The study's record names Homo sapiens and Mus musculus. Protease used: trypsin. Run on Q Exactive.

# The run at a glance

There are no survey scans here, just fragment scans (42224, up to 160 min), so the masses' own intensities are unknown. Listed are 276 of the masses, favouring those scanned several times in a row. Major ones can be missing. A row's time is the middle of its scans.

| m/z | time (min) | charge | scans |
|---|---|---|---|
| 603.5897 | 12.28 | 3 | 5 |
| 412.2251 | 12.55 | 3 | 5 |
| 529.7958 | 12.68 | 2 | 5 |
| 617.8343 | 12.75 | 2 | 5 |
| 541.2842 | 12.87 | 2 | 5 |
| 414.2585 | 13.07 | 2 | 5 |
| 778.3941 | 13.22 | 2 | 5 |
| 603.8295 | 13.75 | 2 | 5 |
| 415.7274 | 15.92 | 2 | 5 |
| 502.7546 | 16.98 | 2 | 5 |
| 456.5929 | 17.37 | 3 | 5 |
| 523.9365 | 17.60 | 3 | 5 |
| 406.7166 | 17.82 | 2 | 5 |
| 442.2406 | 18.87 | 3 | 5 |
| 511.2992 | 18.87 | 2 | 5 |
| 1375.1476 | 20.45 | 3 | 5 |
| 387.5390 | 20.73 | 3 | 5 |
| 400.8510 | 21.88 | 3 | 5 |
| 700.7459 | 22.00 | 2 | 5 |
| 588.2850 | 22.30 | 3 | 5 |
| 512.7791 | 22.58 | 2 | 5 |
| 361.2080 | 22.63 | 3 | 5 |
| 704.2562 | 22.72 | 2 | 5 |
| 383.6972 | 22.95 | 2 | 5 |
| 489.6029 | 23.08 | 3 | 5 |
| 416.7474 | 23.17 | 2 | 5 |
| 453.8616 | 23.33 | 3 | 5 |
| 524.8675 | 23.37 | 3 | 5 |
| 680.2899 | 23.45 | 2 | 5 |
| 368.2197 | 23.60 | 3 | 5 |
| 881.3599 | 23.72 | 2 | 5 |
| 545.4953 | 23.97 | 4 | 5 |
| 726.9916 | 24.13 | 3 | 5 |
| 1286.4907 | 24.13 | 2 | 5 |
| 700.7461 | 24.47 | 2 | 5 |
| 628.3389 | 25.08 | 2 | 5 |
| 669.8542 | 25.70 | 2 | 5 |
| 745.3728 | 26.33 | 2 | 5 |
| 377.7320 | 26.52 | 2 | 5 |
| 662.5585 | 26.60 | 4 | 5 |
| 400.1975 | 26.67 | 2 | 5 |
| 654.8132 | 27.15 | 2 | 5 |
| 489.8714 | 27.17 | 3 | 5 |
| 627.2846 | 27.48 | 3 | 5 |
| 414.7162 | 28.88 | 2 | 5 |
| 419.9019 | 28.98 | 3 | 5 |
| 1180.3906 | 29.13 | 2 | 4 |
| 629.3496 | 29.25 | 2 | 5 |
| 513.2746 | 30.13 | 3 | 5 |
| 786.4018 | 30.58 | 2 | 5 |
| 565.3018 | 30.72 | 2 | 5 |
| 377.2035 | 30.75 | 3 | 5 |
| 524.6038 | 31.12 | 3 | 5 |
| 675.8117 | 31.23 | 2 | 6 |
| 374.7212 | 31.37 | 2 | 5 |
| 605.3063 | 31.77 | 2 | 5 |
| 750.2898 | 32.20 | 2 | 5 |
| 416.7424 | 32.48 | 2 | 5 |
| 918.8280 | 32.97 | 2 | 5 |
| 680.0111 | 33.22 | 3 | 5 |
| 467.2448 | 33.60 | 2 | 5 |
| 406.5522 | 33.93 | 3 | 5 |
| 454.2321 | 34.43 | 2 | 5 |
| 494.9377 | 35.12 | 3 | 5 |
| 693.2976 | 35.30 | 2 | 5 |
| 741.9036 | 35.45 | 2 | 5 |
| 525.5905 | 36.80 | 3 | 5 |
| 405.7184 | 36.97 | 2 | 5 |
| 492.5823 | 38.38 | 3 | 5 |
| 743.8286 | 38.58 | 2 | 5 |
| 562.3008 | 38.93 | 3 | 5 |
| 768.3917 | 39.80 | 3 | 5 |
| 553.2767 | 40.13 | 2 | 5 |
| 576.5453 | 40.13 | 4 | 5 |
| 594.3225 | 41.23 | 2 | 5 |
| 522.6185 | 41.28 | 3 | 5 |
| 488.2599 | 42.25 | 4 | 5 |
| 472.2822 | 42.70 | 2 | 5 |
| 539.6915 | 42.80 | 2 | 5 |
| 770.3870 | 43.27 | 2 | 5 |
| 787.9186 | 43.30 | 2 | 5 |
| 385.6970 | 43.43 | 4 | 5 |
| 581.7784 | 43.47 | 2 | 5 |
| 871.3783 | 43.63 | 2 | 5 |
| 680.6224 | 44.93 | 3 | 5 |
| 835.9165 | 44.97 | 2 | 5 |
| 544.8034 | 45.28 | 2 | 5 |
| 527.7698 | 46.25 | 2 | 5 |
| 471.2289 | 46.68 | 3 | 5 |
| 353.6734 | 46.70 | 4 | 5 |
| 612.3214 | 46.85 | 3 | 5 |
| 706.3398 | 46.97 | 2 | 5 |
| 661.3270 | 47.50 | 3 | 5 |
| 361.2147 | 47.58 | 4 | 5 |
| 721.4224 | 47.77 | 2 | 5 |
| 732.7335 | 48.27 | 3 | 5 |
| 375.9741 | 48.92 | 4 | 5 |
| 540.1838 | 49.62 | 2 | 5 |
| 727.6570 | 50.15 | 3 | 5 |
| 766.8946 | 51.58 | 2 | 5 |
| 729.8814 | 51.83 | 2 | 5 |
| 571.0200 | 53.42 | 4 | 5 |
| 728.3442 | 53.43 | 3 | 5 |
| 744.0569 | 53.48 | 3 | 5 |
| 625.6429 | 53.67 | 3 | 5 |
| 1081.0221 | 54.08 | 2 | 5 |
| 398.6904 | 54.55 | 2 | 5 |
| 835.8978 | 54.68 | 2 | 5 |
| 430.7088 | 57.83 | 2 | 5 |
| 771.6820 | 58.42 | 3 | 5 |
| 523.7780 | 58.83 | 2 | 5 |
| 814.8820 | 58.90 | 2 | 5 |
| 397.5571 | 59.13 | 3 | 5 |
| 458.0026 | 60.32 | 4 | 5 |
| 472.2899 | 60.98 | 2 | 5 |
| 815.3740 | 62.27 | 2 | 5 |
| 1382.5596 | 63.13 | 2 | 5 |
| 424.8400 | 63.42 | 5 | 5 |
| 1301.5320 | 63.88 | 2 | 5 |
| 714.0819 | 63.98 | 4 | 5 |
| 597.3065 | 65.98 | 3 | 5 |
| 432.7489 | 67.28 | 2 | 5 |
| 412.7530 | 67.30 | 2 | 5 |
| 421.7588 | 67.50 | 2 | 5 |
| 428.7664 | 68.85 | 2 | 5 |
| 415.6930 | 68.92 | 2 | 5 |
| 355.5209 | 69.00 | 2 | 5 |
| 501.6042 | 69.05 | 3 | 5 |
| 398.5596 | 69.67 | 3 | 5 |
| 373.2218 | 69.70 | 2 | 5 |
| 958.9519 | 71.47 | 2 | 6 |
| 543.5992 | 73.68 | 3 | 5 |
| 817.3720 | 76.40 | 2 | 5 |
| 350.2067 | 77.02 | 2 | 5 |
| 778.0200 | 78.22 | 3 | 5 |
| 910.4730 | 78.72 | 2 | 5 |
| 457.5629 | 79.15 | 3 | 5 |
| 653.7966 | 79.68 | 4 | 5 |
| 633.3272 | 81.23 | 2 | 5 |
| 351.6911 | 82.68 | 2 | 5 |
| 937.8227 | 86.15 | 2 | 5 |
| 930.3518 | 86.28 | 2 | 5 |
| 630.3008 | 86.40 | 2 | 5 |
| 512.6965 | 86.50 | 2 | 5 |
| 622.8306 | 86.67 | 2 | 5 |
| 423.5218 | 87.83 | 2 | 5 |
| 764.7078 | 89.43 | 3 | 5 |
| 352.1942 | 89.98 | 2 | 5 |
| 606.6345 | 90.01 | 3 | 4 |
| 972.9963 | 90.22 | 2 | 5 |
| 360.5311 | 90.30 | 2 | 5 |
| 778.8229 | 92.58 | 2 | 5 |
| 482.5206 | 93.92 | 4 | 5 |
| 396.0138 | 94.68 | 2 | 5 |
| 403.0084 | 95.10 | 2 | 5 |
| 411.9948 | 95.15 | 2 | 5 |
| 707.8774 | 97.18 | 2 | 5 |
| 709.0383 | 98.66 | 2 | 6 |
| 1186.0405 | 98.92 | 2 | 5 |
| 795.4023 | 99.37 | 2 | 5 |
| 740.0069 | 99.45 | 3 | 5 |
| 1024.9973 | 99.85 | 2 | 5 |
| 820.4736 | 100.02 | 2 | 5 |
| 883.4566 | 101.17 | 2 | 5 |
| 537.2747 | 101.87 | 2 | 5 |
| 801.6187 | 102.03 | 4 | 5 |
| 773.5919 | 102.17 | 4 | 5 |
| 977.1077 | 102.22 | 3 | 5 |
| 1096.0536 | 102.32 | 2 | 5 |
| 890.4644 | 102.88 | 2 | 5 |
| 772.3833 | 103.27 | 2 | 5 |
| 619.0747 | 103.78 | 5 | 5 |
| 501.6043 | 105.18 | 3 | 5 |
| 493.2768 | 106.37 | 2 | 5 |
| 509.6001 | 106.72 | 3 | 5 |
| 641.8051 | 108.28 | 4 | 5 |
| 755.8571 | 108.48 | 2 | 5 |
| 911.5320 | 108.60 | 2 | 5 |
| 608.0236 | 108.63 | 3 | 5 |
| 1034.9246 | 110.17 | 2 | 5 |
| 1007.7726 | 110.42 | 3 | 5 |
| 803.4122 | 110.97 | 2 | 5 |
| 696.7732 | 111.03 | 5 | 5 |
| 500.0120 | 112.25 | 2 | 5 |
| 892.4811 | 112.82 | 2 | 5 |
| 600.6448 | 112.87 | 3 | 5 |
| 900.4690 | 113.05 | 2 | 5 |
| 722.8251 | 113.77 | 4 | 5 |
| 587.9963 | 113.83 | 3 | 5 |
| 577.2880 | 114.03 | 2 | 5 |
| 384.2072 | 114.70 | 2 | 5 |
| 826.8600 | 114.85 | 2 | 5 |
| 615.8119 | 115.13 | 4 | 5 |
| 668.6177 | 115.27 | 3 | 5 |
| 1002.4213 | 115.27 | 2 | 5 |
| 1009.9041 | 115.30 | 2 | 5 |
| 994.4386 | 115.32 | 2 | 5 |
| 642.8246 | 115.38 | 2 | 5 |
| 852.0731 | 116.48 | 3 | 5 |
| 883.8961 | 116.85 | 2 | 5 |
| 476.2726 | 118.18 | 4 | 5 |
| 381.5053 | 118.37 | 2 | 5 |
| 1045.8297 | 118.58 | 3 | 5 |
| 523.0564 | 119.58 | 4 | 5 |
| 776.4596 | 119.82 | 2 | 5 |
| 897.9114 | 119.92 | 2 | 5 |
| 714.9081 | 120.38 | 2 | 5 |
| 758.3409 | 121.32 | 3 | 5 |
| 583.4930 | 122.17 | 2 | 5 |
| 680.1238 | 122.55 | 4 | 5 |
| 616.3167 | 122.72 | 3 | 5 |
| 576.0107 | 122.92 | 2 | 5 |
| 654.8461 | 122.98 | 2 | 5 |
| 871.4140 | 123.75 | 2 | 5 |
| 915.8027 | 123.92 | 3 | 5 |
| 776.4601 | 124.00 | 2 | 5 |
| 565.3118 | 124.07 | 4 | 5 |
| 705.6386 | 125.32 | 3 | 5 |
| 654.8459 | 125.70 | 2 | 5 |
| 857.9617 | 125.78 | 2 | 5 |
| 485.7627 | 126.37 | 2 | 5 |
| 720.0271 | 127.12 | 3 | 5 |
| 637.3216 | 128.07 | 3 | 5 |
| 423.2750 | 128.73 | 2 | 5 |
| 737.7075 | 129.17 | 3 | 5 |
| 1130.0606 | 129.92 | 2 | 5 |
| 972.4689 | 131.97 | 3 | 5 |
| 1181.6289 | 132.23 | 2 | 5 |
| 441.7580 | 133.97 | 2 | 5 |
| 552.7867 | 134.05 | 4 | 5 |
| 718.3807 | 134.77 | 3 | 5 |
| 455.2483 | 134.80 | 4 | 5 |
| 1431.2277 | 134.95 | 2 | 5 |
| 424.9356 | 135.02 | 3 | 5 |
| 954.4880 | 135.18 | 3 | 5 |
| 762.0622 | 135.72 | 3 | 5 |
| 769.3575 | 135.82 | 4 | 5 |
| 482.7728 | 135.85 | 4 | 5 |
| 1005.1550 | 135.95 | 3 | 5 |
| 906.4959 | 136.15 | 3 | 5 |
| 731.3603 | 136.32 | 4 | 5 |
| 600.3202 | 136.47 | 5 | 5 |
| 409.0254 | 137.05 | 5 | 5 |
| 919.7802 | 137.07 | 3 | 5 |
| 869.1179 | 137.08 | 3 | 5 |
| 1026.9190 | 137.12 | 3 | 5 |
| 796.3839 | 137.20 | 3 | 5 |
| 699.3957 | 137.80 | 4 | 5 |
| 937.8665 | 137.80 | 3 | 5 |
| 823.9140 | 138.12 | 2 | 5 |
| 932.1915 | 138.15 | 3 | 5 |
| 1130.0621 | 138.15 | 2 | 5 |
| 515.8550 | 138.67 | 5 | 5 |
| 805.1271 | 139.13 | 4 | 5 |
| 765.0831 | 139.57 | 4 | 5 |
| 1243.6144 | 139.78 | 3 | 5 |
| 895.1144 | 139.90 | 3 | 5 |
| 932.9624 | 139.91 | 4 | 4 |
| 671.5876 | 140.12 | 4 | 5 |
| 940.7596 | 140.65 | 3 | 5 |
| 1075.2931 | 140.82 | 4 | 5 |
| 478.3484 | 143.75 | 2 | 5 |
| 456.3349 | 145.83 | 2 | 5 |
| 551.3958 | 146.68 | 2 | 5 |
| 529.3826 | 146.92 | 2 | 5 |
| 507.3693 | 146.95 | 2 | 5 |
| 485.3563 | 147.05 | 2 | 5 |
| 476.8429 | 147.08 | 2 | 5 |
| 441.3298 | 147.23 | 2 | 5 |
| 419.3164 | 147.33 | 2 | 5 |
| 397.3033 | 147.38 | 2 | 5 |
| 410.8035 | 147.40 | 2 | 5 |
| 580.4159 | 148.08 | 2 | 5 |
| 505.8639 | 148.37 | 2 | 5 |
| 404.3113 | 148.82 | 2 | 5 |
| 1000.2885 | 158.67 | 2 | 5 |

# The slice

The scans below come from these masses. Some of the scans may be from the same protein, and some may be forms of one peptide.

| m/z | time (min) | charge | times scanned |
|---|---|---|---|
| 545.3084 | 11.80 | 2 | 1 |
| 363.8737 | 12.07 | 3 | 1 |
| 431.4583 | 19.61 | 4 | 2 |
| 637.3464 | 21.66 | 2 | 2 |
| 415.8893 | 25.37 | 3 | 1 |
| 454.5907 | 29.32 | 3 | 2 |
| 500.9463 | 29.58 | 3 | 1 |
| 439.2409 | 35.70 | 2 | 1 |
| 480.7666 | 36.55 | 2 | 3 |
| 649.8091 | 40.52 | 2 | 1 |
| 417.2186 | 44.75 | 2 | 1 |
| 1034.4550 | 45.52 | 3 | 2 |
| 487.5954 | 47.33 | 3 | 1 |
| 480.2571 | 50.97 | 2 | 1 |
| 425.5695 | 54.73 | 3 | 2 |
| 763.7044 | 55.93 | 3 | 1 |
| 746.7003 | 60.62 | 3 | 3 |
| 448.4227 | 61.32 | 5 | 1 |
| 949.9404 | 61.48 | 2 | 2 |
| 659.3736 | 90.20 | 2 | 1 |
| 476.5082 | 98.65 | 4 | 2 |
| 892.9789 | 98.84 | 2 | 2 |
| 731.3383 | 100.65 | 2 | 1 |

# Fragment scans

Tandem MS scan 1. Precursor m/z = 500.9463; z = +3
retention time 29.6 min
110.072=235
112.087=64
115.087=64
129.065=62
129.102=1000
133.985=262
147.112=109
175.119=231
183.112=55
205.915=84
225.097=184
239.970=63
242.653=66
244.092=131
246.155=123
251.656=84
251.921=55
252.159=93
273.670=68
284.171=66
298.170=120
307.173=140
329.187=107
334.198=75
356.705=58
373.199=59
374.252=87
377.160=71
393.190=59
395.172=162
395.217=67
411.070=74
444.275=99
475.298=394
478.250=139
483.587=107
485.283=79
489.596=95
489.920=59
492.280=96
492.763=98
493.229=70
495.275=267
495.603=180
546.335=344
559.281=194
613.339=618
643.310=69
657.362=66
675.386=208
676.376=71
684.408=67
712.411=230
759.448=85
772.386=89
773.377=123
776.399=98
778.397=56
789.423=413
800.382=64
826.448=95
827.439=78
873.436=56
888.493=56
Plausible peptides:
1) VRQTQVNEATKAR (high, 99%)
Protein: U4/U6 small nuclear ribonucleoprotein Prp31 (PRPF31, Q8WWY3)
Annotated peaks:
| m/z | ion |
|---|---|
| 175.119 | y1 |
| 246.155 | y2 |
| 374.252 | y3 |
| 475.298 | y4 |
| 546.335 | y5 |
| 273.670 | y5²⁺ |
| 675.386 | y6 |
| 789.423 | y7 |
| 395.217 | y7²⁺ |
| 888.493 | y8 |
| 485.283 | b4 |
| 613.339 | b5 |
| 307.173 | b5²⁺ |
| 712.411 | b6 |
| 356.705 | b6²⁺ |
| 826.448 | b7 |
| 478.250 | b8²⁺ |
| 657.362 | y6-H2O |
| 329.187 | y6-H2O²⁺ |
| 772.386 | y7-NH3 |
| 298.170 | b5-H2O²⁺ |
| 495.275 | parent-NH3³⁺ |
| 244.092 | int(NE) |
| 112.087 | Imm-R-NH3 |

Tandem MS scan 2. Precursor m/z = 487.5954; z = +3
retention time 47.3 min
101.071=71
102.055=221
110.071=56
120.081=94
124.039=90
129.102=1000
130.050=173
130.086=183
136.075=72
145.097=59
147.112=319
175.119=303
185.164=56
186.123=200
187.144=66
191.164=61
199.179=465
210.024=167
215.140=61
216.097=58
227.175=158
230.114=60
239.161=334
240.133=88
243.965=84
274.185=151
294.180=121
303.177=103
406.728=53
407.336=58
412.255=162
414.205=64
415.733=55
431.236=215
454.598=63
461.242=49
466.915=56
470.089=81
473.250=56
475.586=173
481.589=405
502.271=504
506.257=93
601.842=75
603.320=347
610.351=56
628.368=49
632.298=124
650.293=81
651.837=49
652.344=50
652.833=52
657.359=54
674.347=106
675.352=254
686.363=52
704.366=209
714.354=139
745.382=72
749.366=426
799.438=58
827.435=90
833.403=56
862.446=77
Plausible peptides:
1) [+42.0106]-SEKKLETTAQQR (fairly high, 90%)
Protein: Bifunctional 3'-5' exonuclease/ATP-dependent helicase WRN (WRN, Q14191)
Annotated peaks:
| m/z | ion |
|---|---|
| 175.119 | y1 |
| 303.177 | y2 |
| 431.236 | y3 |
| 502.271 | y4 |
| 603.320 | y5 |
| 704.366 | y6 |
| 833.403 | y7 |
| 601.842 | y10²⁺ |
| 130.050 | b1 |
| 628.368 | b5 |
| 414.205 | y3-NH3 |
| 686.363 | y6-H2O |
| 657.359 | y11-H2O²⁺ |
| 610.351 | b5-H2O |
| 102.055 | a1 |
| 481.589 | parent-H2O³⁺ |
| 101.071 | Imm-Q |

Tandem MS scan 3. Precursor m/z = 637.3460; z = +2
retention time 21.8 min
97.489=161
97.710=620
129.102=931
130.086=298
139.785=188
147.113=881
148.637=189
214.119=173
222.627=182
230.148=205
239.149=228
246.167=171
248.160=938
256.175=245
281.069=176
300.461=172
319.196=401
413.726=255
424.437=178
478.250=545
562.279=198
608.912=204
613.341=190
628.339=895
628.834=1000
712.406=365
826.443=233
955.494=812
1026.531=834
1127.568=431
Compared with scan 1, the neutral mass is about 227.14 Da lighter. The peaks in common include scan 1's b5, b6, b7 and b8²⁺. Moved by the same mass: scan 1's y3 to 147.113 (y1 here), y4 to 248.160 (y2 here), y5 to 319.196 (y3 here), y7 to 562.279 (y5 here).
Plausible peptides:
1) VRQTQVNEATK (high, 99%)
Protein: U4/U6 small nuclear ribonucleoprotein Prp31 (PRPF31, Q8WWY3)
Annotated peaks:
| m/z | ion |
|---|---|
| 147.113 | y1 |
| 248.160 | y2 |
| 319.196 | y3 |
| 562.279 | y5 |
| 256.175 | b2 |
| 613.341 | b5 |
| 712.406 | b6 |
| 826.443 | b7 |
| 413.726 | b7²⁺ |
| 955.494 | b8 |
| 478.250 | b8²⁺ |
| 1026.531 | b9 |
| 1127.568 | b10 |
| 129.102 | y1-H2O |
| 130.086 | y1-NH3 |
| 230.148 | y2-H2O |
| 239.149 | b2-NH3 |
| 628.339 | parent-H2O²⁺ |
| 628.834 | parent-NH3²⁺ |
| 214.119 | int(VN) |

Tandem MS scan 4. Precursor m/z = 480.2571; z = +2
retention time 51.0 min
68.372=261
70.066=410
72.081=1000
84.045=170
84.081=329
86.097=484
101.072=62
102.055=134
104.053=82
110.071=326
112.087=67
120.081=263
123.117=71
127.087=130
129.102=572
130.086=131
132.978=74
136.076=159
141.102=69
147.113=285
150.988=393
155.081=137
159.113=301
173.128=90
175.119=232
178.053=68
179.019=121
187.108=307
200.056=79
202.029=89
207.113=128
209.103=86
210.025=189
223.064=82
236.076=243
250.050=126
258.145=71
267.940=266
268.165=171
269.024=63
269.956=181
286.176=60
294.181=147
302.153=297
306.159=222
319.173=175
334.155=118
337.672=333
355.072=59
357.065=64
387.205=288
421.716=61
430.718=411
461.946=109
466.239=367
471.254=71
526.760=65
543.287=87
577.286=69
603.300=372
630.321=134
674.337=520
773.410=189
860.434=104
Plausible peptides:
1) VSVAHFGSR (high, 99%)
Protein: LLGL scribble cell polarity complex component 2 (LLGL2, Q6P1M3)
Annotated peaks:
| m/z | ion |
|---|---|
| 175.119 | y1 |
| 319.173 | y3 |
| 466.239 | y4 |
| 603.300 | y5 |
| 302.153 | y5²⁺ |
| 674.337 | y6 |
| 337.672 | y6²⁺ |
| 773.410 | y7 |
| 387.205 | y7²⁺ |
| 860.434 | y8 |
| 430.718 | y8²⁺ |
| 187.108 | b2 |
| 286.176 | b3 |
| 421.716 | y8-H2O²⁺ |
| 268.165 | b3-H2O |
| 159.113 | a2 |
| 471.254 | parent-H2O²⁺ |
| 209.103 | int(AH) |
| 258.145 | int(SVA) |
| 72.081 | Imm-V |
| 110.071 | Imm-H |
| 112.087 | Imm-R-NH3 |
| 120.081 | Imm-F |

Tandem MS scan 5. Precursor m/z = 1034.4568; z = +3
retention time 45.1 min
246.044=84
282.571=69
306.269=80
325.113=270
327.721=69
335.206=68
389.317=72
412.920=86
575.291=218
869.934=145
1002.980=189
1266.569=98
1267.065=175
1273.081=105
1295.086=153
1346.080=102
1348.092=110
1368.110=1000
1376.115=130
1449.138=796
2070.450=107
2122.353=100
Plausible peptides: unknown

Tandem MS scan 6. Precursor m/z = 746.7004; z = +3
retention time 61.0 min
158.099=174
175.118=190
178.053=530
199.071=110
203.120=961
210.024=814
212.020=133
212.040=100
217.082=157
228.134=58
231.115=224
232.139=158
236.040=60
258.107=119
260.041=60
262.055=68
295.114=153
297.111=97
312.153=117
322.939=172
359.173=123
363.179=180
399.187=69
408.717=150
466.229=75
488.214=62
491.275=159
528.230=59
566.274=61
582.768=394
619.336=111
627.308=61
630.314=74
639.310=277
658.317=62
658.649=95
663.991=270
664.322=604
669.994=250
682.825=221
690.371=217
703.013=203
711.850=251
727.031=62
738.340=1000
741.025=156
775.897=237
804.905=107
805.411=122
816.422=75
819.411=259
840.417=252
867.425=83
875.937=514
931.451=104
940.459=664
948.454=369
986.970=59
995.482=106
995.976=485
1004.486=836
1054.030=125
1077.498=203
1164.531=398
Plausible peptides:
1) MVQEAEKYKAEDEVQRER (high, 99%)
Protein: Heat shock 70 kDa protein 1A (HSPA1A, P0DMV8)
Annotated peaks:
| m/z | ion |
|---|---|
| 175.118 | y1 |
| 816.422 | y6 |
| 408.717 | y6²⁺ |
| 931.451 | y7 |
| 466.229 | y7²⁺ |
| 566.274 | y9²⁺ |
| 630.314 | y10²⁺ |
| 711.850 | y11²⁺ |
| 775.897 | y12²⁺ |
| 840.417 | y13²⁺ |
| 875.937 | y14²⁺ |
| 940.459 | y15²⁺ |
| 627.308 | y15³⁺ |
| 1004.486 | y16²⁺ |
| 669.994 | y16³⁺ |
| 1054.030 | y17²⁺ |
| 703.013 | y17³⁺ |
| 231.115 | b2 |
| 359.173 | b3 |
| 488.214 | b4 |
| 867.425 | y14-NH3²⁺ |
| 995.482 | y16-H2O²⁺ |
| 995.976 | y16-NH3²⁺ |
| 203.120 | a2 |
| 741.025 | parent-NH3³⁺ |
Probably mixed in: ESLSEEEAQKMGR/2 at m/z 747.35, with b2 217.082, y2 232.139, y3 363.179, y4 491.275, y5 619.336, y6 690.371, y7 819.411, y8 948.454, y9 1077.498, y10 1164.531

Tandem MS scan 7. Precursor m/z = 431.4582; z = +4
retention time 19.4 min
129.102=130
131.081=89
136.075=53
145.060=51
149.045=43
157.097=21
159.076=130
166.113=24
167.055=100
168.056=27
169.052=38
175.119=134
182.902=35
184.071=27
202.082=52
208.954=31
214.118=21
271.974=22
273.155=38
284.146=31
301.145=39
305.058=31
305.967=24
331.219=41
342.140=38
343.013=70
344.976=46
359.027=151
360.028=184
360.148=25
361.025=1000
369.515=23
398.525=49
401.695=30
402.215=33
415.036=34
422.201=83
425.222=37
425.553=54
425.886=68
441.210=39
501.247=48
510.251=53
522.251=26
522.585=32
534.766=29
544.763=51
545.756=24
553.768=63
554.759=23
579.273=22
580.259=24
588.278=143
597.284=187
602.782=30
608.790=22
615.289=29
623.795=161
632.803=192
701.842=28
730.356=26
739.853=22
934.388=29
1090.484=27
Plausible peptides:
1) TGSGGVASSSESNRDRR (high, 99%)
Protein: Splicing factor 3A subunit 2 (SF3A2, Q15428)
Annotated peaks:
| m/z | ion |
|---|---|
| 175.119 | y1 |
| 331.219 | y2 |
| 166.113 | y2²⁺ |
| 402.215 | y6²⁺ |
| 510.251 | y8²⁺ |
| 553.768 | y9²⁺ |
| 369.515 | y9³⁺ |
| 597.284 | y10²⁺ |
| 398.525 | y10³⁺ |
| 632.803 | y11²⁺ |
| 422.201 | y11³⁺ |
| 522.251 | y15³⁺ |
| 159.076 | b2 |
| 360.148 | b5 |
| 501.247 | y8-H2O²⁺ |
| 544.763 | y9-H2O²⁺ |
| 588.278 | y10-H2O²⁺ |
| 623.795 | y11-H2O²⁺ |
| 701.842 | y13-H2O²⁺ |
| 730.356 | y14-H2O²⁺ |
| 342.140 | b5-H2O |
| 441.210 | b6-H2O |
| 131.081 | a2 |
| 184.071 | int(GSG-H2O) |
| 202.082 | int(GSG) |
| 214.118 | int(GGV) |
| 522.585 | y15³⁺ iso1 |

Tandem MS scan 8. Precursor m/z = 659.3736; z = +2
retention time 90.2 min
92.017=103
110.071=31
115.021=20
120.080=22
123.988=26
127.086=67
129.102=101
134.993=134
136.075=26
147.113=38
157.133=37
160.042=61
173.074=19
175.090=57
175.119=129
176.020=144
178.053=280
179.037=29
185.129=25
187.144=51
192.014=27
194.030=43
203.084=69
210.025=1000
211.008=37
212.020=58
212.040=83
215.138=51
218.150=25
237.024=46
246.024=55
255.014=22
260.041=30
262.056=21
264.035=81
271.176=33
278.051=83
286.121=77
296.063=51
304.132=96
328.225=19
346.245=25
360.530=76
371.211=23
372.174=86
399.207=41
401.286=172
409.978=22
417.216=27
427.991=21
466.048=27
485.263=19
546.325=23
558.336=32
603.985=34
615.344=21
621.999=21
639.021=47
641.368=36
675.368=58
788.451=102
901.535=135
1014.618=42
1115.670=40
Plausible peptides:
1) AMTILLEEAKAK (high, 99%)
Protein: Double-stranded RNA-specific adenosine deaminase (ADAR, P55265)
Annotated peaks:
| m/z | ion |
|---|---|
| 147.113 | y1 |
| 218.150 | y2 |
| 346.245 | y3 |
| 546.325 | y5 |
| 675.368 | y6 |
| 788.451 | y7 |
| 901.535 | y8 |
| 1014.618 | y9 |
| 1115.670 | y10 |
| 558.336 | y10²⁺ |
| 203.084 | b2 |
| 304.132 | b3 |
| 417.216 | b4 |
| 129.102 | y1-H2O |
| 615.344 | y11-NH3²⁺ |
| 286.121 | b3-H2O |
| 399.207 | b4-H2O |
| 175.090 | a2 |

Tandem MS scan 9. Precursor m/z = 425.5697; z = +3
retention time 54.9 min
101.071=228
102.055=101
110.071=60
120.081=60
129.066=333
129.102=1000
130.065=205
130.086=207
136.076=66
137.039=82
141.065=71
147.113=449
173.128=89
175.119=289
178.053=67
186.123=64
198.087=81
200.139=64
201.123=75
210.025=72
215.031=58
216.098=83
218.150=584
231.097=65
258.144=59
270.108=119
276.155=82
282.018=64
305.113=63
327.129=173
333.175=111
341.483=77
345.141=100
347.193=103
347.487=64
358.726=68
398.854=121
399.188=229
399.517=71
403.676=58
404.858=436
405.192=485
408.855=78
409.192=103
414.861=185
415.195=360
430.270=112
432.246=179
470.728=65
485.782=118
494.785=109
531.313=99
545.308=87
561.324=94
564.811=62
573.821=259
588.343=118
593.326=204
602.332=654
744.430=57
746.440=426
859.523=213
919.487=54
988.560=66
Plausible peptides:
1) AGGTEIGKTLAEK (high, 99%)
Protein: Zinc finger Ran-binding domain-containing protein 2 (ZRANB2, O95218)
Annotated peaks:
| m/z | ion |
|---|---|
| 147.113 | y1 |
| 276.155 | y2 |
| 347.193 | y3 |
| 561.324 | y5 |
| 746.440 | y7 |
| 859.523 | y8 |
| 430.270 | y8²⁺ |
| 988.560 | y9 |
| 494.785 | y9²⁺ |
| 545.308 | y10²⁺ |
| 573.821 | y11²⁺ |
| 602.332 | y12²⁺ |
| 129.066 | b2 |
| 129.102 | y1-H2O |
| 130.086 | y1-NH3 |
| 258.144 | y2-H2O |
| 485.782 | y9-H2O²⁺ |
| 564.811 | y11-H2O²⁺ |
| 593.326 | y12-H2O²⁺ |
| 101.071 | a2 |
| 198.087 | int(GGT-H2O) |
| 216.098 | int(GGT) |
| 345.141 | int(GGTE) |
| 102.055 | Imm-E |
Probably mixed in: VKKTWTVVDAK/3 at m/z 425.59, with y2 218.150, y3 333.175, y4 432.246, y5 531.313, y8 919.487

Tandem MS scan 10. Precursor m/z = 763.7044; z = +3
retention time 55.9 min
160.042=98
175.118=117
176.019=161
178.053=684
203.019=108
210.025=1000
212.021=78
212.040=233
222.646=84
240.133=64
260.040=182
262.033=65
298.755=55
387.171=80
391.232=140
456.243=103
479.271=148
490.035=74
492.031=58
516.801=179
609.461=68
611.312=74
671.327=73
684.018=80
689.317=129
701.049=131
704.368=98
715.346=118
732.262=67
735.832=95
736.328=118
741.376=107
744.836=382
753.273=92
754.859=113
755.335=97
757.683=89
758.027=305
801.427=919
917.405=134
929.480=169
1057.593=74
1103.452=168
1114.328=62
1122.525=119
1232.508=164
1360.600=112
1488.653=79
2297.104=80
Plausible peptides:
1) ARNSGTQSDGEEKQPGLVMER (fairly high, 90%)
Protein: LLGL scribble cell polarity complex component 2 (LLGL2, Q6P1M3)
Annotated peaks:
| m/z | ion |
|---|---|
| 175.118 | y1 |
| 704.368 | y6 |
| 801.427 | y7 |
| 929.480 | y8 |
| 1057.593 | y9 |
| 715.346 | b7 |
| 917.405 | b9 |
| 1103.452 | b11 |
| 1232.508 | b12 |
| 1360.600 | b13 |
| 1488.653 | b14 |
| 744.836 | b14²⁺ |
| 456.243 | y8-H2O²⁺ |
| 735.832 | b14-H2O²⁺ |
| 736.328 | b14-NH3²⁺ |
| 757.683 | parent-H2O³⁺ |
| 758.027 | parent-NH3³⁺ |

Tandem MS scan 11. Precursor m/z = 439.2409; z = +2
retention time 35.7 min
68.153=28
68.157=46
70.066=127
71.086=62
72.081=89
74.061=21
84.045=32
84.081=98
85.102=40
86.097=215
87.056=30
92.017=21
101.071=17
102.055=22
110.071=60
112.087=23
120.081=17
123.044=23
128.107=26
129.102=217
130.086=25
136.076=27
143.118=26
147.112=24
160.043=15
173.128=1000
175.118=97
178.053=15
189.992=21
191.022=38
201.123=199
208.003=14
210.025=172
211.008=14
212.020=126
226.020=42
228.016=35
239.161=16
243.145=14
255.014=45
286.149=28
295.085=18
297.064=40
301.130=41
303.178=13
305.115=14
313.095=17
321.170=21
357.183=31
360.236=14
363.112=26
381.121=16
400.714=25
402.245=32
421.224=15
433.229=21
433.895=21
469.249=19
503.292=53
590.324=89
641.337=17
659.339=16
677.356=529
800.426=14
Plausible peptides:
1) SISSTVQR (high, 99%)
Protein: Inactive rhomboid protein 2 (RHBDF2, Q6PJF5)
Annotated peaks:
| m/z | ion |
|---|---|
| 175.118 | y1 |
| 303.178 | y2 |
| 402.245 | y3 |
| 503.292 | y4 |
| 590.324 | y5 |
| 677.356 | y6 |
| 201.123 | b2 |
| 286.149 | y2-NH3 |
| 243.145 | y4-H2O²⁺ |
| 659.339 | y6-H2O |
| 173.128 | a2 |
| 72.081 | Imm-V |
| 74.061 | Imm-T |
| 84.045 | Imm-Q-NH3 |
| 86.097 | Imm-L/I |
| 101.071 | Imm-Q |
| 112.087 | Imm-R-NH3 |

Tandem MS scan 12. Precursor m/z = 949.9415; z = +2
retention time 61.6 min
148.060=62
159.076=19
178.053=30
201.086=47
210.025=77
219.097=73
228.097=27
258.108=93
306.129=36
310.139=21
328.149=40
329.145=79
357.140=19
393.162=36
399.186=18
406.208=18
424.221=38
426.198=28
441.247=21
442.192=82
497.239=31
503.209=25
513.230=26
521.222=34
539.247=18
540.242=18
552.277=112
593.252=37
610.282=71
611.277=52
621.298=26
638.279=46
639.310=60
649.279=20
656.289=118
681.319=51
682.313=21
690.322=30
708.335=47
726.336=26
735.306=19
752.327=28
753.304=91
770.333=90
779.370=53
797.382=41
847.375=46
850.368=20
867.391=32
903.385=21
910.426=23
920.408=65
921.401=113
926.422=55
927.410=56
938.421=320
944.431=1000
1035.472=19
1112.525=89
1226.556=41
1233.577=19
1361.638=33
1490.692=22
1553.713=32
Plausible peptides:
1) VATGSFSFTWSSSYVDR as its M+2 isotope (medium, 65%)
2) RHC[+57.0215]SPDPSGIQQVM[+15.9949]AQA as its M+1 isotope (very low, 5%)
More than one peptide fits the precursor and some of the fragments.
Protein: Protein FAM83F (Fam83f, Q3UKU4, Mus musculus), if the peptide is right
Annotated peaks, assuming the first:
| m/z | ion |
|---|---|
| 552.277 | y4 |
| 639.310 | y5 |
| 726.336 | y6 |
| 797.382 | b8 |
| 621.298 | y5-H2O |
| 708.335 | y6-H2O |
| 779.370 | b8-H2O |

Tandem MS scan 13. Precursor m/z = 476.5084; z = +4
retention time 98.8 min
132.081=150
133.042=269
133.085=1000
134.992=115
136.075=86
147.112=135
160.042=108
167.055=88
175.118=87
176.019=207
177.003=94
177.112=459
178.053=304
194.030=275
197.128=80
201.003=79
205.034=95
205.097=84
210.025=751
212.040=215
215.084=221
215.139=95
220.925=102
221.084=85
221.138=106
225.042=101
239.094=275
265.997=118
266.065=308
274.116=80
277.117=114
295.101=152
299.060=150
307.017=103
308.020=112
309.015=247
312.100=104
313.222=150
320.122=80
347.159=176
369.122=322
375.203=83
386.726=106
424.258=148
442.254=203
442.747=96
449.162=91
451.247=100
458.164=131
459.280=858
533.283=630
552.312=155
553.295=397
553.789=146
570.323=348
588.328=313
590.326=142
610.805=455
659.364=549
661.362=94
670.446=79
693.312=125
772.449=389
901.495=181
Plausible peptides: unassigned

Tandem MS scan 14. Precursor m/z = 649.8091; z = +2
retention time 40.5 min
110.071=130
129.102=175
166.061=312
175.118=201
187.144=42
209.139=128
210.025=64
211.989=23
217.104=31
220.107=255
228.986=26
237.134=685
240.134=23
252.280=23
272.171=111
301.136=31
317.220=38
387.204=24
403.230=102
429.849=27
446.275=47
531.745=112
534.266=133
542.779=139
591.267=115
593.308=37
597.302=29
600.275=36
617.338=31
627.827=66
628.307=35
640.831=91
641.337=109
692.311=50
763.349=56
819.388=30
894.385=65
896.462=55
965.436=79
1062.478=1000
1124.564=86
Plausible peptides:
1) VHPAMATAAGGC[+57.0215]R (high, 99%)
Protein: Splicing factor 1 (Sf1, F6SRV1, Mus musculus)
Annotated peaks:
| m/z | ion |
|---|---|
| 175.118 | y1 |
| 591.267 | y6 |
| 692.311 | y7 |
| 763.349 | y8 |
| 894.385 | y9 |
| 965.436 | y10 |
| 1062.478 | y11 |
| 531.745 | y11²⁺ |
| 600.275 | y12²⁺ |
| 237.134 | b2 |
| 209.139 | a2 |
| 110.071 | Imm-H |

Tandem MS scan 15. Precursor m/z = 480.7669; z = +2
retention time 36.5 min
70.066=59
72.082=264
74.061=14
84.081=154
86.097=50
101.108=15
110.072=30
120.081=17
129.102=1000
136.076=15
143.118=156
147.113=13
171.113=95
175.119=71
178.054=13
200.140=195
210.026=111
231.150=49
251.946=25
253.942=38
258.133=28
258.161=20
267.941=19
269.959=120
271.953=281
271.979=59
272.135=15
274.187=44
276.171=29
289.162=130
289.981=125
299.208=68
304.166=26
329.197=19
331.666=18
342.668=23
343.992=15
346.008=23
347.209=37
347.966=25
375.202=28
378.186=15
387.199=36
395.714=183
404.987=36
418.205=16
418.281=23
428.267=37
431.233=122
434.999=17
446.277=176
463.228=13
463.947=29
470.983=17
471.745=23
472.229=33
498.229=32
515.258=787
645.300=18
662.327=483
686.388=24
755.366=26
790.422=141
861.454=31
Plausible peptides:
1) VAKFPENR (high, 99%)
Protein: Tyrosine-protein phosphatase non-receptor type 2 (PTPN2, P17706)
Annotated peaks:
| m/z | ion |
|---|---|
| 175.119 | y1 |
| 289.162 | y2 |
| 418.205 | y3 |
| 515.258 | y4 |
| 258.133 | y4²⁺ |
| 662.327 | y5 |
| 331.666 | y5²⁺ |
| 790.422 | y6 |
| 395.714 | y6²⁺ |
| 861.454 | y7 |
| 431.233 | y7²⁺ |
| 171.113 | b2 |
| 299.208 | b3 |
| 446.277 | b4 |
| 272.135 | y2-NH3 |
| 498.229 | y4-NH3 |
| 645.300 | y5-NH3 |
| 387.199 | y6-NH3²⁺ |
| 428.267 | b4-H2O |
| 143.118 | a2 |
| 418.281 | a4 |
| 200.140 | int(AK) |
| 276.171 | int(KF) |
| 347.209 | int(AKF) |
| 70.066 | Imm-P |
| 72.082 | Imm-V |
| 84.081 | Imm-K-NH3 |
| 101.108 | Imm-K |
| 120.081 | Imm-F |

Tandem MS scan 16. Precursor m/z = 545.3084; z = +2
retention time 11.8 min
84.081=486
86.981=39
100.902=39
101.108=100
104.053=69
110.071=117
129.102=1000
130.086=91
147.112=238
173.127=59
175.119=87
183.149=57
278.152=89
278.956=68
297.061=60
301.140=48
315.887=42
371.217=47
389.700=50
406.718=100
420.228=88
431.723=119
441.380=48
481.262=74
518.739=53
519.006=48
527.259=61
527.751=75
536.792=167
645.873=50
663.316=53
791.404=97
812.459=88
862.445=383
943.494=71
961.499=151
Plausible peptides:
1) KVAKQDAAMK (high, 99%)
Protein: Double-stranded RNA-specific adenosine deaminase (ADAR, P55265)
Annotated peaks:
| m/z | ion |
|---|---|
| 147.112 | y1 |
| 278.152 | y2 |
| 420.228 | y4 |
| 663.316 | y6 |
| 791.404 | y7 |
| 862.445 | y8 |
| 431.723 | y8²⁺ |
| 961.499 | y9 |
| 481.262 | y9²⁺ |
| 371.217 | b7²⁺ |
| 812.459 | b8 |
| 943.494 | b9 |
| 129.102 | y1-H2O |
| 130.086 | y1-NH3 |
| 101.108 | a1 |
| 536.792 | parent-NH3²⁺ |
| 84.081 | Imm-K-NH3 |
| 104.053 | Imm-M |

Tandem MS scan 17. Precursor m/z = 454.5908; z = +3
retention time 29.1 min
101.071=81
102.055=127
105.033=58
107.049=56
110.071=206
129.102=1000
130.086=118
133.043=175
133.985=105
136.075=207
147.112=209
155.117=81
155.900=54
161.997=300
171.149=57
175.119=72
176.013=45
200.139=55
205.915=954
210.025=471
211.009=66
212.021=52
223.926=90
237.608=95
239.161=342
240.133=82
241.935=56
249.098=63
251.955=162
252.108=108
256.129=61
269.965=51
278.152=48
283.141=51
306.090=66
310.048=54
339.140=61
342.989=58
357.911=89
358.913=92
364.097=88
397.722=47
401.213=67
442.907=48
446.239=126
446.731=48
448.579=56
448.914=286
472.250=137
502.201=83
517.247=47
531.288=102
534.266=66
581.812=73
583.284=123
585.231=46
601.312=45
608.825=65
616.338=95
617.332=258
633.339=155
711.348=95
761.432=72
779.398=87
Plausible peptides:
1) KATTAQKVQQMK (high, 99%)
Protein: Tyrosine-protein phosphatase non-receptor type 2 (PTPN2, P17706)
Annotated peaks:
| m/z | ion |
|---|---|
| 147.112 | y1 |
| 278.152 | y2 |
| 534.266 | y4 |
| 633.339 | y5 |
| 761.432 | y6 |
| 531.288 | y9²⁺ |
| 581.812 | y10²⁺ |
| 617.332 | y11²⁺ |
| 200.139 | b2 |
| 129.102 | y1-H2O |
| 130.086 | y1-NH3 |
| 517.247 | y4-NH3 |
| 472.250 | y8-NH3²⁺ |
| 608.825 | y11-NH3²⁺ |
| 448.914 | parent-NH3³⁺ |
| 101.071 | Imm-Q |

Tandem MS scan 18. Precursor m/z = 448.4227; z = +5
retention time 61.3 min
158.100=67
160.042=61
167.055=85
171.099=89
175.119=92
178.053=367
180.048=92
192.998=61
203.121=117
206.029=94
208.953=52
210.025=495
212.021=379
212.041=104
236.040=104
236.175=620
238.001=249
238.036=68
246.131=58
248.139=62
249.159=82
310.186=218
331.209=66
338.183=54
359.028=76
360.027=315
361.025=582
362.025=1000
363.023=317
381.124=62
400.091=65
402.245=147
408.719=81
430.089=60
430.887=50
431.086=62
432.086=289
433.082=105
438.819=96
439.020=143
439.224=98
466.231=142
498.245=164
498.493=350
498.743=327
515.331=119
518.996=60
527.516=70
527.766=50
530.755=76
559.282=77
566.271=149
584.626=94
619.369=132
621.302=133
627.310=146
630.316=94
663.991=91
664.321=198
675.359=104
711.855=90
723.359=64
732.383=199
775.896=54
The same neutral mass as scan 6, in a different charge state and at about the same time. The peaks in common include that scan's y1, y6²⁺, y7²⁺, y9²⁺, y10²⁺, y11²⁺, y12²⁺ and y15³⁺.
Plausible peptides:
1) MVQEAEKYKAEDEVQRER (fairly high, 90%)
Protein: Heat shock 70 kDa protein 1A (HSPA1A, P0DMV8)
Annotated peaks:
| m/z | ion |
|---|---|
| 175.119 | y1 |
| 408.719 | y6²⁺ |
| 466.231 | y7²⁺ |
| 530.755 | y8²⁺ |
| 566.271 | y9²⁺ |
| 630.316 | y10²⁺ |
| 711.855 | y11²⁺ |
| 775.896 | y12²⁺ |
| 627.310 | y15³⁺ |
| 203.121 | a2 |

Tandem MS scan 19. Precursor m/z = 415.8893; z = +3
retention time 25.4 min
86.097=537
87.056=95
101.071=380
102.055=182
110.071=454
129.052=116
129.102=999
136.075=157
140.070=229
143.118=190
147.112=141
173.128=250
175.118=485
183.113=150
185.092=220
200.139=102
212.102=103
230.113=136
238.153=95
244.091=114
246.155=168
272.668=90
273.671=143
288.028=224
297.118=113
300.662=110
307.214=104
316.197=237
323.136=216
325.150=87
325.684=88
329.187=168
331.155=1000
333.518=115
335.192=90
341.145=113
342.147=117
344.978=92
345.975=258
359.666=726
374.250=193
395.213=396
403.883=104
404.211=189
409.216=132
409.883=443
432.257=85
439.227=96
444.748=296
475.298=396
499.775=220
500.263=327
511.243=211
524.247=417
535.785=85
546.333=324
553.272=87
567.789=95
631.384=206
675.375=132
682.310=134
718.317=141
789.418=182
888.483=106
Relative to scan 1, the neutral mass is about 255.17 Da lighter. Shared peaks include scan 1's y3, y4, y5, y5²⁺, y6, y7, y7²⁺ and y8. Moved by the same mass: scan 1's b4 to 230.113 (b2 here).
Plausible peptides:
1) QTQVNEATKAR (high, 99%)
Protein: U4/U6 small nuclear ribonucleoprotein Prp31 (PRPF31, Q8WWY3)
Annotated peaks:
| m/z | ion |
|---|---|
| 175.118 | y1 |
| 246.155 | y2 |
| 374.250 | y3 |
| 475.298 | y4 |
| 238.153 | y4²⁺ |
| 546.333 | y5 |
| 273.671 | y5²⁺ |
| 675.375 | y6 |
| 789.418 | y7 |
| 395.213 | y7²⁺ |
| 888.483 | y8 |
| 444.748 | y8²⁺ |
| 230.113 | b2 |
| 329.187 | y6-H2O²⁺ |
| 499.775 | y9-H2O²⁺ |
| 500.263 | y9-NH3²⁺ |
| 212.102 | b2-H2O |
| 341.145 | b3-NH3 |
| 439.227 | b4-H2O |
| 553.272 | b5-H2O |
| 682.310 | b6-H2O |
| 101.071 | a1 |
| 409.883 | parent-H2O³⁺ |
| 87.056 | Imm-N |
| 102.055 | Imm-E |

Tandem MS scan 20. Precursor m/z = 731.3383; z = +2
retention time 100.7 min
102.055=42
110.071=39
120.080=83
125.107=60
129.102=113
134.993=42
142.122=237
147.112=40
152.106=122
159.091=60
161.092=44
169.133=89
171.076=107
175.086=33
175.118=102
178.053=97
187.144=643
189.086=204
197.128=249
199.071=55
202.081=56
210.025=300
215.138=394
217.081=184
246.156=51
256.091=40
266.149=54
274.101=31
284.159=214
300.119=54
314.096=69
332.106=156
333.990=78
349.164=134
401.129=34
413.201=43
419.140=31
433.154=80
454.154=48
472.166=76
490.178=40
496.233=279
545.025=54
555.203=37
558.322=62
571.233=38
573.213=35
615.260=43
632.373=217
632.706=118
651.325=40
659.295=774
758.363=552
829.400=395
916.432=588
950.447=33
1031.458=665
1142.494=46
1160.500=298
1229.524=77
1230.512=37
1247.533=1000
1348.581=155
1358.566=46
Plausible peptides:
1) LTSEDSAVYFCAR (high, 99%)
Protein: MAb 31C6 heavy chain (HC, A0A0B6VMB2, Mus musculus) (or a close relative)
Annotated peaks:
| m/z | ion |
|---|---|
| 175.118 | y1 |
| 246.156 | y2 |
| 349.164 | y3 |
| 496.233 | y4 |
| 659.295 | y5 |
| 758.363 | y6 |
| 829.400 | y7 |
| 916.432 | y8 |
| 1031.458 | y9 |
| 1160.500 | y10 |
| 1247.533 | y11 |
| 1348.581 | y12 |
| 215.138 | b2 |
| 1142.494 | y10-H2O |
| 1229.524 | y11-H2O |
| 1230.512 | y11-NH3 |
| 197.128 | b2-H2O |
| 284.159 | b3-H2O |
| 413.201 | b4-H2O |
| 615.260 | b6-H2O |
| 187.144 | a2 |
| 161.092 | int(TS-CO) |
| 171.076 | int(TS-H2O) |
| 189.086 | int(TS) |
| 199.071 | int(SE-H2O) |
| 217.081 | int(SE) |
| 256.091 | int(DSA-H2O) |
| 274.101 | int(DSA) |
| 314.096 | int(SED-H2O) |
| 332.106 | int(SED) |
| 419.140 | int(SEDS) |
| 433.154 | int(TSED) |
| 102.055 | Imm-E |
| 120.080 | Imm-F |

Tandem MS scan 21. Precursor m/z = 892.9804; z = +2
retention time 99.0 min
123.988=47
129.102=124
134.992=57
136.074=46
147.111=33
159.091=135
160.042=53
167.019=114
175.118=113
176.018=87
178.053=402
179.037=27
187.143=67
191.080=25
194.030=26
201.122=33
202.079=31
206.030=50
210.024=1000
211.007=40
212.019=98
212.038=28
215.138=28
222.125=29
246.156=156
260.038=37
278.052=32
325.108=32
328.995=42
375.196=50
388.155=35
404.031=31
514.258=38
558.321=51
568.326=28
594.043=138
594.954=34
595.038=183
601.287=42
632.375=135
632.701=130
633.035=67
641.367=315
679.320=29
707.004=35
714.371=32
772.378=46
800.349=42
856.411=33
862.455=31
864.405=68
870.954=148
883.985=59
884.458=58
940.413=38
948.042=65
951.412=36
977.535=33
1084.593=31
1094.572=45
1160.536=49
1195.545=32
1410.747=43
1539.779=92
Plausible peptides:
1) TISSDAVLQRLPEEAR (fairly high, 90%)
Protein: LLGL scribble cell polarity complex component 2 (LLGL2, Q6P1M3)
Annotated peaks:
| m/z | ion |
|---|---|
| 175.118 | y1 |
| 246.156 | y2 |
| 375.196 | y3 |
| 601.287 | y5 |
| 714.371 | y6 |
| 215.138 | b2 |
| 641.367 | b12²⁺ |
| 1410.747 | b13 |
| 1539.779 | b14 |
| 1094.572 | y9-NH3 |
| 187.143 | a2 |
| 883.985 | parent-H2O²⁺ |
| 884.458 | parent-NH3²⁺ |

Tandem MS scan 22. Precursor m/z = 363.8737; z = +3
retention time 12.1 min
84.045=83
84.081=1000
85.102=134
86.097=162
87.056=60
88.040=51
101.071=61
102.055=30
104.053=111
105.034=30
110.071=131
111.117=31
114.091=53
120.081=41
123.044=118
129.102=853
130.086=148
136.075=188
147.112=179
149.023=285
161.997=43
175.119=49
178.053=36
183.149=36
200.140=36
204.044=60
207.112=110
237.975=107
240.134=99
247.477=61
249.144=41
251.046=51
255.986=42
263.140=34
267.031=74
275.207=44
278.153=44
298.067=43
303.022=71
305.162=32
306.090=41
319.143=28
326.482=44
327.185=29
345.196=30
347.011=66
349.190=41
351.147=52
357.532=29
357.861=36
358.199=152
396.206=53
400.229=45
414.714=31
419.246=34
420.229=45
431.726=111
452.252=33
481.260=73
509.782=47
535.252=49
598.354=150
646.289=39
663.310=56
Same neutral mass as scan 16, at another charge and at about the same time. Recurring here: that scan's y1, y2, y4, y6, y8²⁺ and y9²⁺.
Plausible peptides:
1) KVAKQDAAMK (high, 99%)
Protein: Double-stranded RNA-specific adenosine deaminase (ADAR, P55265)
Annotated peaks:
| m/z | ion |
|---|---|
| 147.112 | y1 |
| 278.153 | y2 |
| 349.190 | y3 |
| 420.229 | y4 |
| 535.252 | y5 |
| 663.310 | y6 |
| 396.206 | y7²⁺ |
| 431.726 | y8²⁺ |
| 481.260 | y9²⁺ |
| 129.102 | y1-H2O |
| 130.086 | y1-NH3 |
| 646.289 | y6-NH3 |
| 327.185 | b6-NH3²⁺ |
| 358.199 | parent-NH3³⁺ |
| 84.045 | Imm-Q-NH3 |
| 84.081 | Imm-K-NH3 |
| 88.040 | Imm-D |
| 101.071 | Imm-Q |
| 104.053 | Imm-M |

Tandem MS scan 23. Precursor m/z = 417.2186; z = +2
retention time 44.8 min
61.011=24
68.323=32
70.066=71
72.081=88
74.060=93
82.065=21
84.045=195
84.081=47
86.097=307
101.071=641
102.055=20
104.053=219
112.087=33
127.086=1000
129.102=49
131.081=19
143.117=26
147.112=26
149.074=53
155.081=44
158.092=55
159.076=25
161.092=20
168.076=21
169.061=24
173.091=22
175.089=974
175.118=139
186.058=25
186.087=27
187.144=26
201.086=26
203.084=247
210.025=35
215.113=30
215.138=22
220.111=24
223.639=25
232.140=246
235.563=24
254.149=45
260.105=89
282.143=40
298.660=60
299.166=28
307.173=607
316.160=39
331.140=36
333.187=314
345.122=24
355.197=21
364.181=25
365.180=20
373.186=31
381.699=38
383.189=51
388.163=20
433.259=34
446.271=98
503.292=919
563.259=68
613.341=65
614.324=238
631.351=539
Plausible peptides:
1) AMQGLTGR (high, 99%)
Protein: Splicing factor U2AF 65 kDa subunit (U2AF2, P26368)
Annotated peaks:
| m/z | ion |
|---|---|
| 175.118 | y1 |
| 232.140 | y2 |
| 333.187 | y3 |
| 446.271 | y4 |
| 223.639 | y4²⁺ |
| 503.292 | y5 |
| 631.351 | y6 |
| 381.699 | y7²⁺ |
| 203.084 | b2 |
| 331.140 | b3 |
| 388.163 | b4 |
| 158.092 | y1-NH3 |
| 215.113 | y2-NH3 |
| 316.160 | y3-NH3 |
| 613.341 | y6-H2O |
| 614.324 | y6-NH3 |
| 307.173 | y6-H2O²⁺ |
| 373.186 | y7-NH3²⁺ |
| 175.089 | a2 |
| 131.081 | int(TG-CO) |
| 159.076 | int(TG) |
| 186.087 | int(QG) |
| 187.144 | int(LT-CO) |
| 215.138 | int(LT) |
| 260.105 | int(MQ) |
| 74.060 | Imm-T |
| 84.045 | Imm-Q-NH3 |
| 86.097 | Imm-L/I |
| 101.071 | Imm-Q |
| 104.053 | Imm-M |
| 112.087 | Imm-R-NH3 |

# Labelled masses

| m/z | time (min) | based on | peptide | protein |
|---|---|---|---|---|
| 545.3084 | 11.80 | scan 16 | KVAKQDAAMK | ADAR |
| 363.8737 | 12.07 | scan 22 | KVAKQDAAMK | ADAR |
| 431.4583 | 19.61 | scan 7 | TGSGGVASSSESNRDRR | SF3A2 |
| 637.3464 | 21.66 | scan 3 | VRQTQVNEATK | PRPF31 |
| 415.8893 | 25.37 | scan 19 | QTQVNEATKAR | PRPF31 |
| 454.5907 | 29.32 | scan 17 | KATTAQKVQQMK | PTPN2 |
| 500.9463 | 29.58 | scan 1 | VRQTQVNEATKAR | PRPF31 |
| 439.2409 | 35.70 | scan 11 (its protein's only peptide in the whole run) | SISSTVQR | RHBDF2 (rests on one peptide) |
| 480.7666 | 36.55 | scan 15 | VAKFPENR | PTPN2 |
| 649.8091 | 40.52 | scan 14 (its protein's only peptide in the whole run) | VHPAMATAAGGC[+57.0215]R | Sf1 (rests on one peptide) |
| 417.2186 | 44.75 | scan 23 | AMQGLTGR | U2AF2 |
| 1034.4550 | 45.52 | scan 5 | unassigned | - |
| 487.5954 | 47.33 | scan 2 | [+42.0106]-SEKKLETTAQQR | WRN |
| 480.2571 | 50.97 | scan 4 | VSVAHFGSR | LLGL2 |
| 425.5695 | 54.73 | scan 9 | AGGTEIGKTLAEK | ZRANB2 |
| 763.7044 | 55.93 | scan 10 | ARNSGTQSDGEEKQPGLVMER | LLGL2 |
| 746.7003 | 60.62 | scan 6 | MVQEAEKYKAEDEVQRER | HSPA1A |
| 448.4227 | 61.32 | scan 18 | MVQEAEKYKAEDEVQRER | HSPA1A |
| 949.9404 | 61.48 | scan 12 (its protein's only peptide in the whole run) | VATGSFSFTWSSSYVDR as its M+2 isotope (uncertain) | Fam83f, if the peptide is right (rests on one peptide) |
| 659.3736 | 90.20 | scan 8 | AMTILLEEAKAK | ADAR |
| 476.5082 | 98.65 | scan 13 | unassigned | - |
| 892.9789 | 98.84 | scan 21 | TISSDAVLQRLPEEAR | LLGL2 |
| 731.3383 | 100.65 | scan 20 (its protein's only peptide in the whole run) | LTSEDSAVYFCAR | MAb 31C6 heavy chain (A0A0B6VMB2) (or a close relative) (rests on one peptide) |

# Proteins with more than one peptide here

- Scans 1, 3 and 19: 3 peptides of U4/U6 small nuclear ribonucleoprotein Prp31 (PRPF31, Q8WWY3). These scans cover residues 407-419 of its 499 residues.
- Scans 4, 10 and 21: 3 peptides of LLGL scribble cell polarity complex component 2 (LLGL2, Q6P1M3). These scans cover residues 168-183, 846-854 and 958-978 of its 1020 residues.
- Scans 8, 16 and 22: 2 peptides of Double-stranded RNA-specific adenosine deaminase (ADAR, P55265). These scans cover residues 555-576 of its 1226 residues.
- Scans 15 and 17: 2 peptides of Tyrosine-protein phosphatase non-receptor type 2 (PTPN2, P17706). These scans cover residues 36-43 and 358-369 of its 415 residues.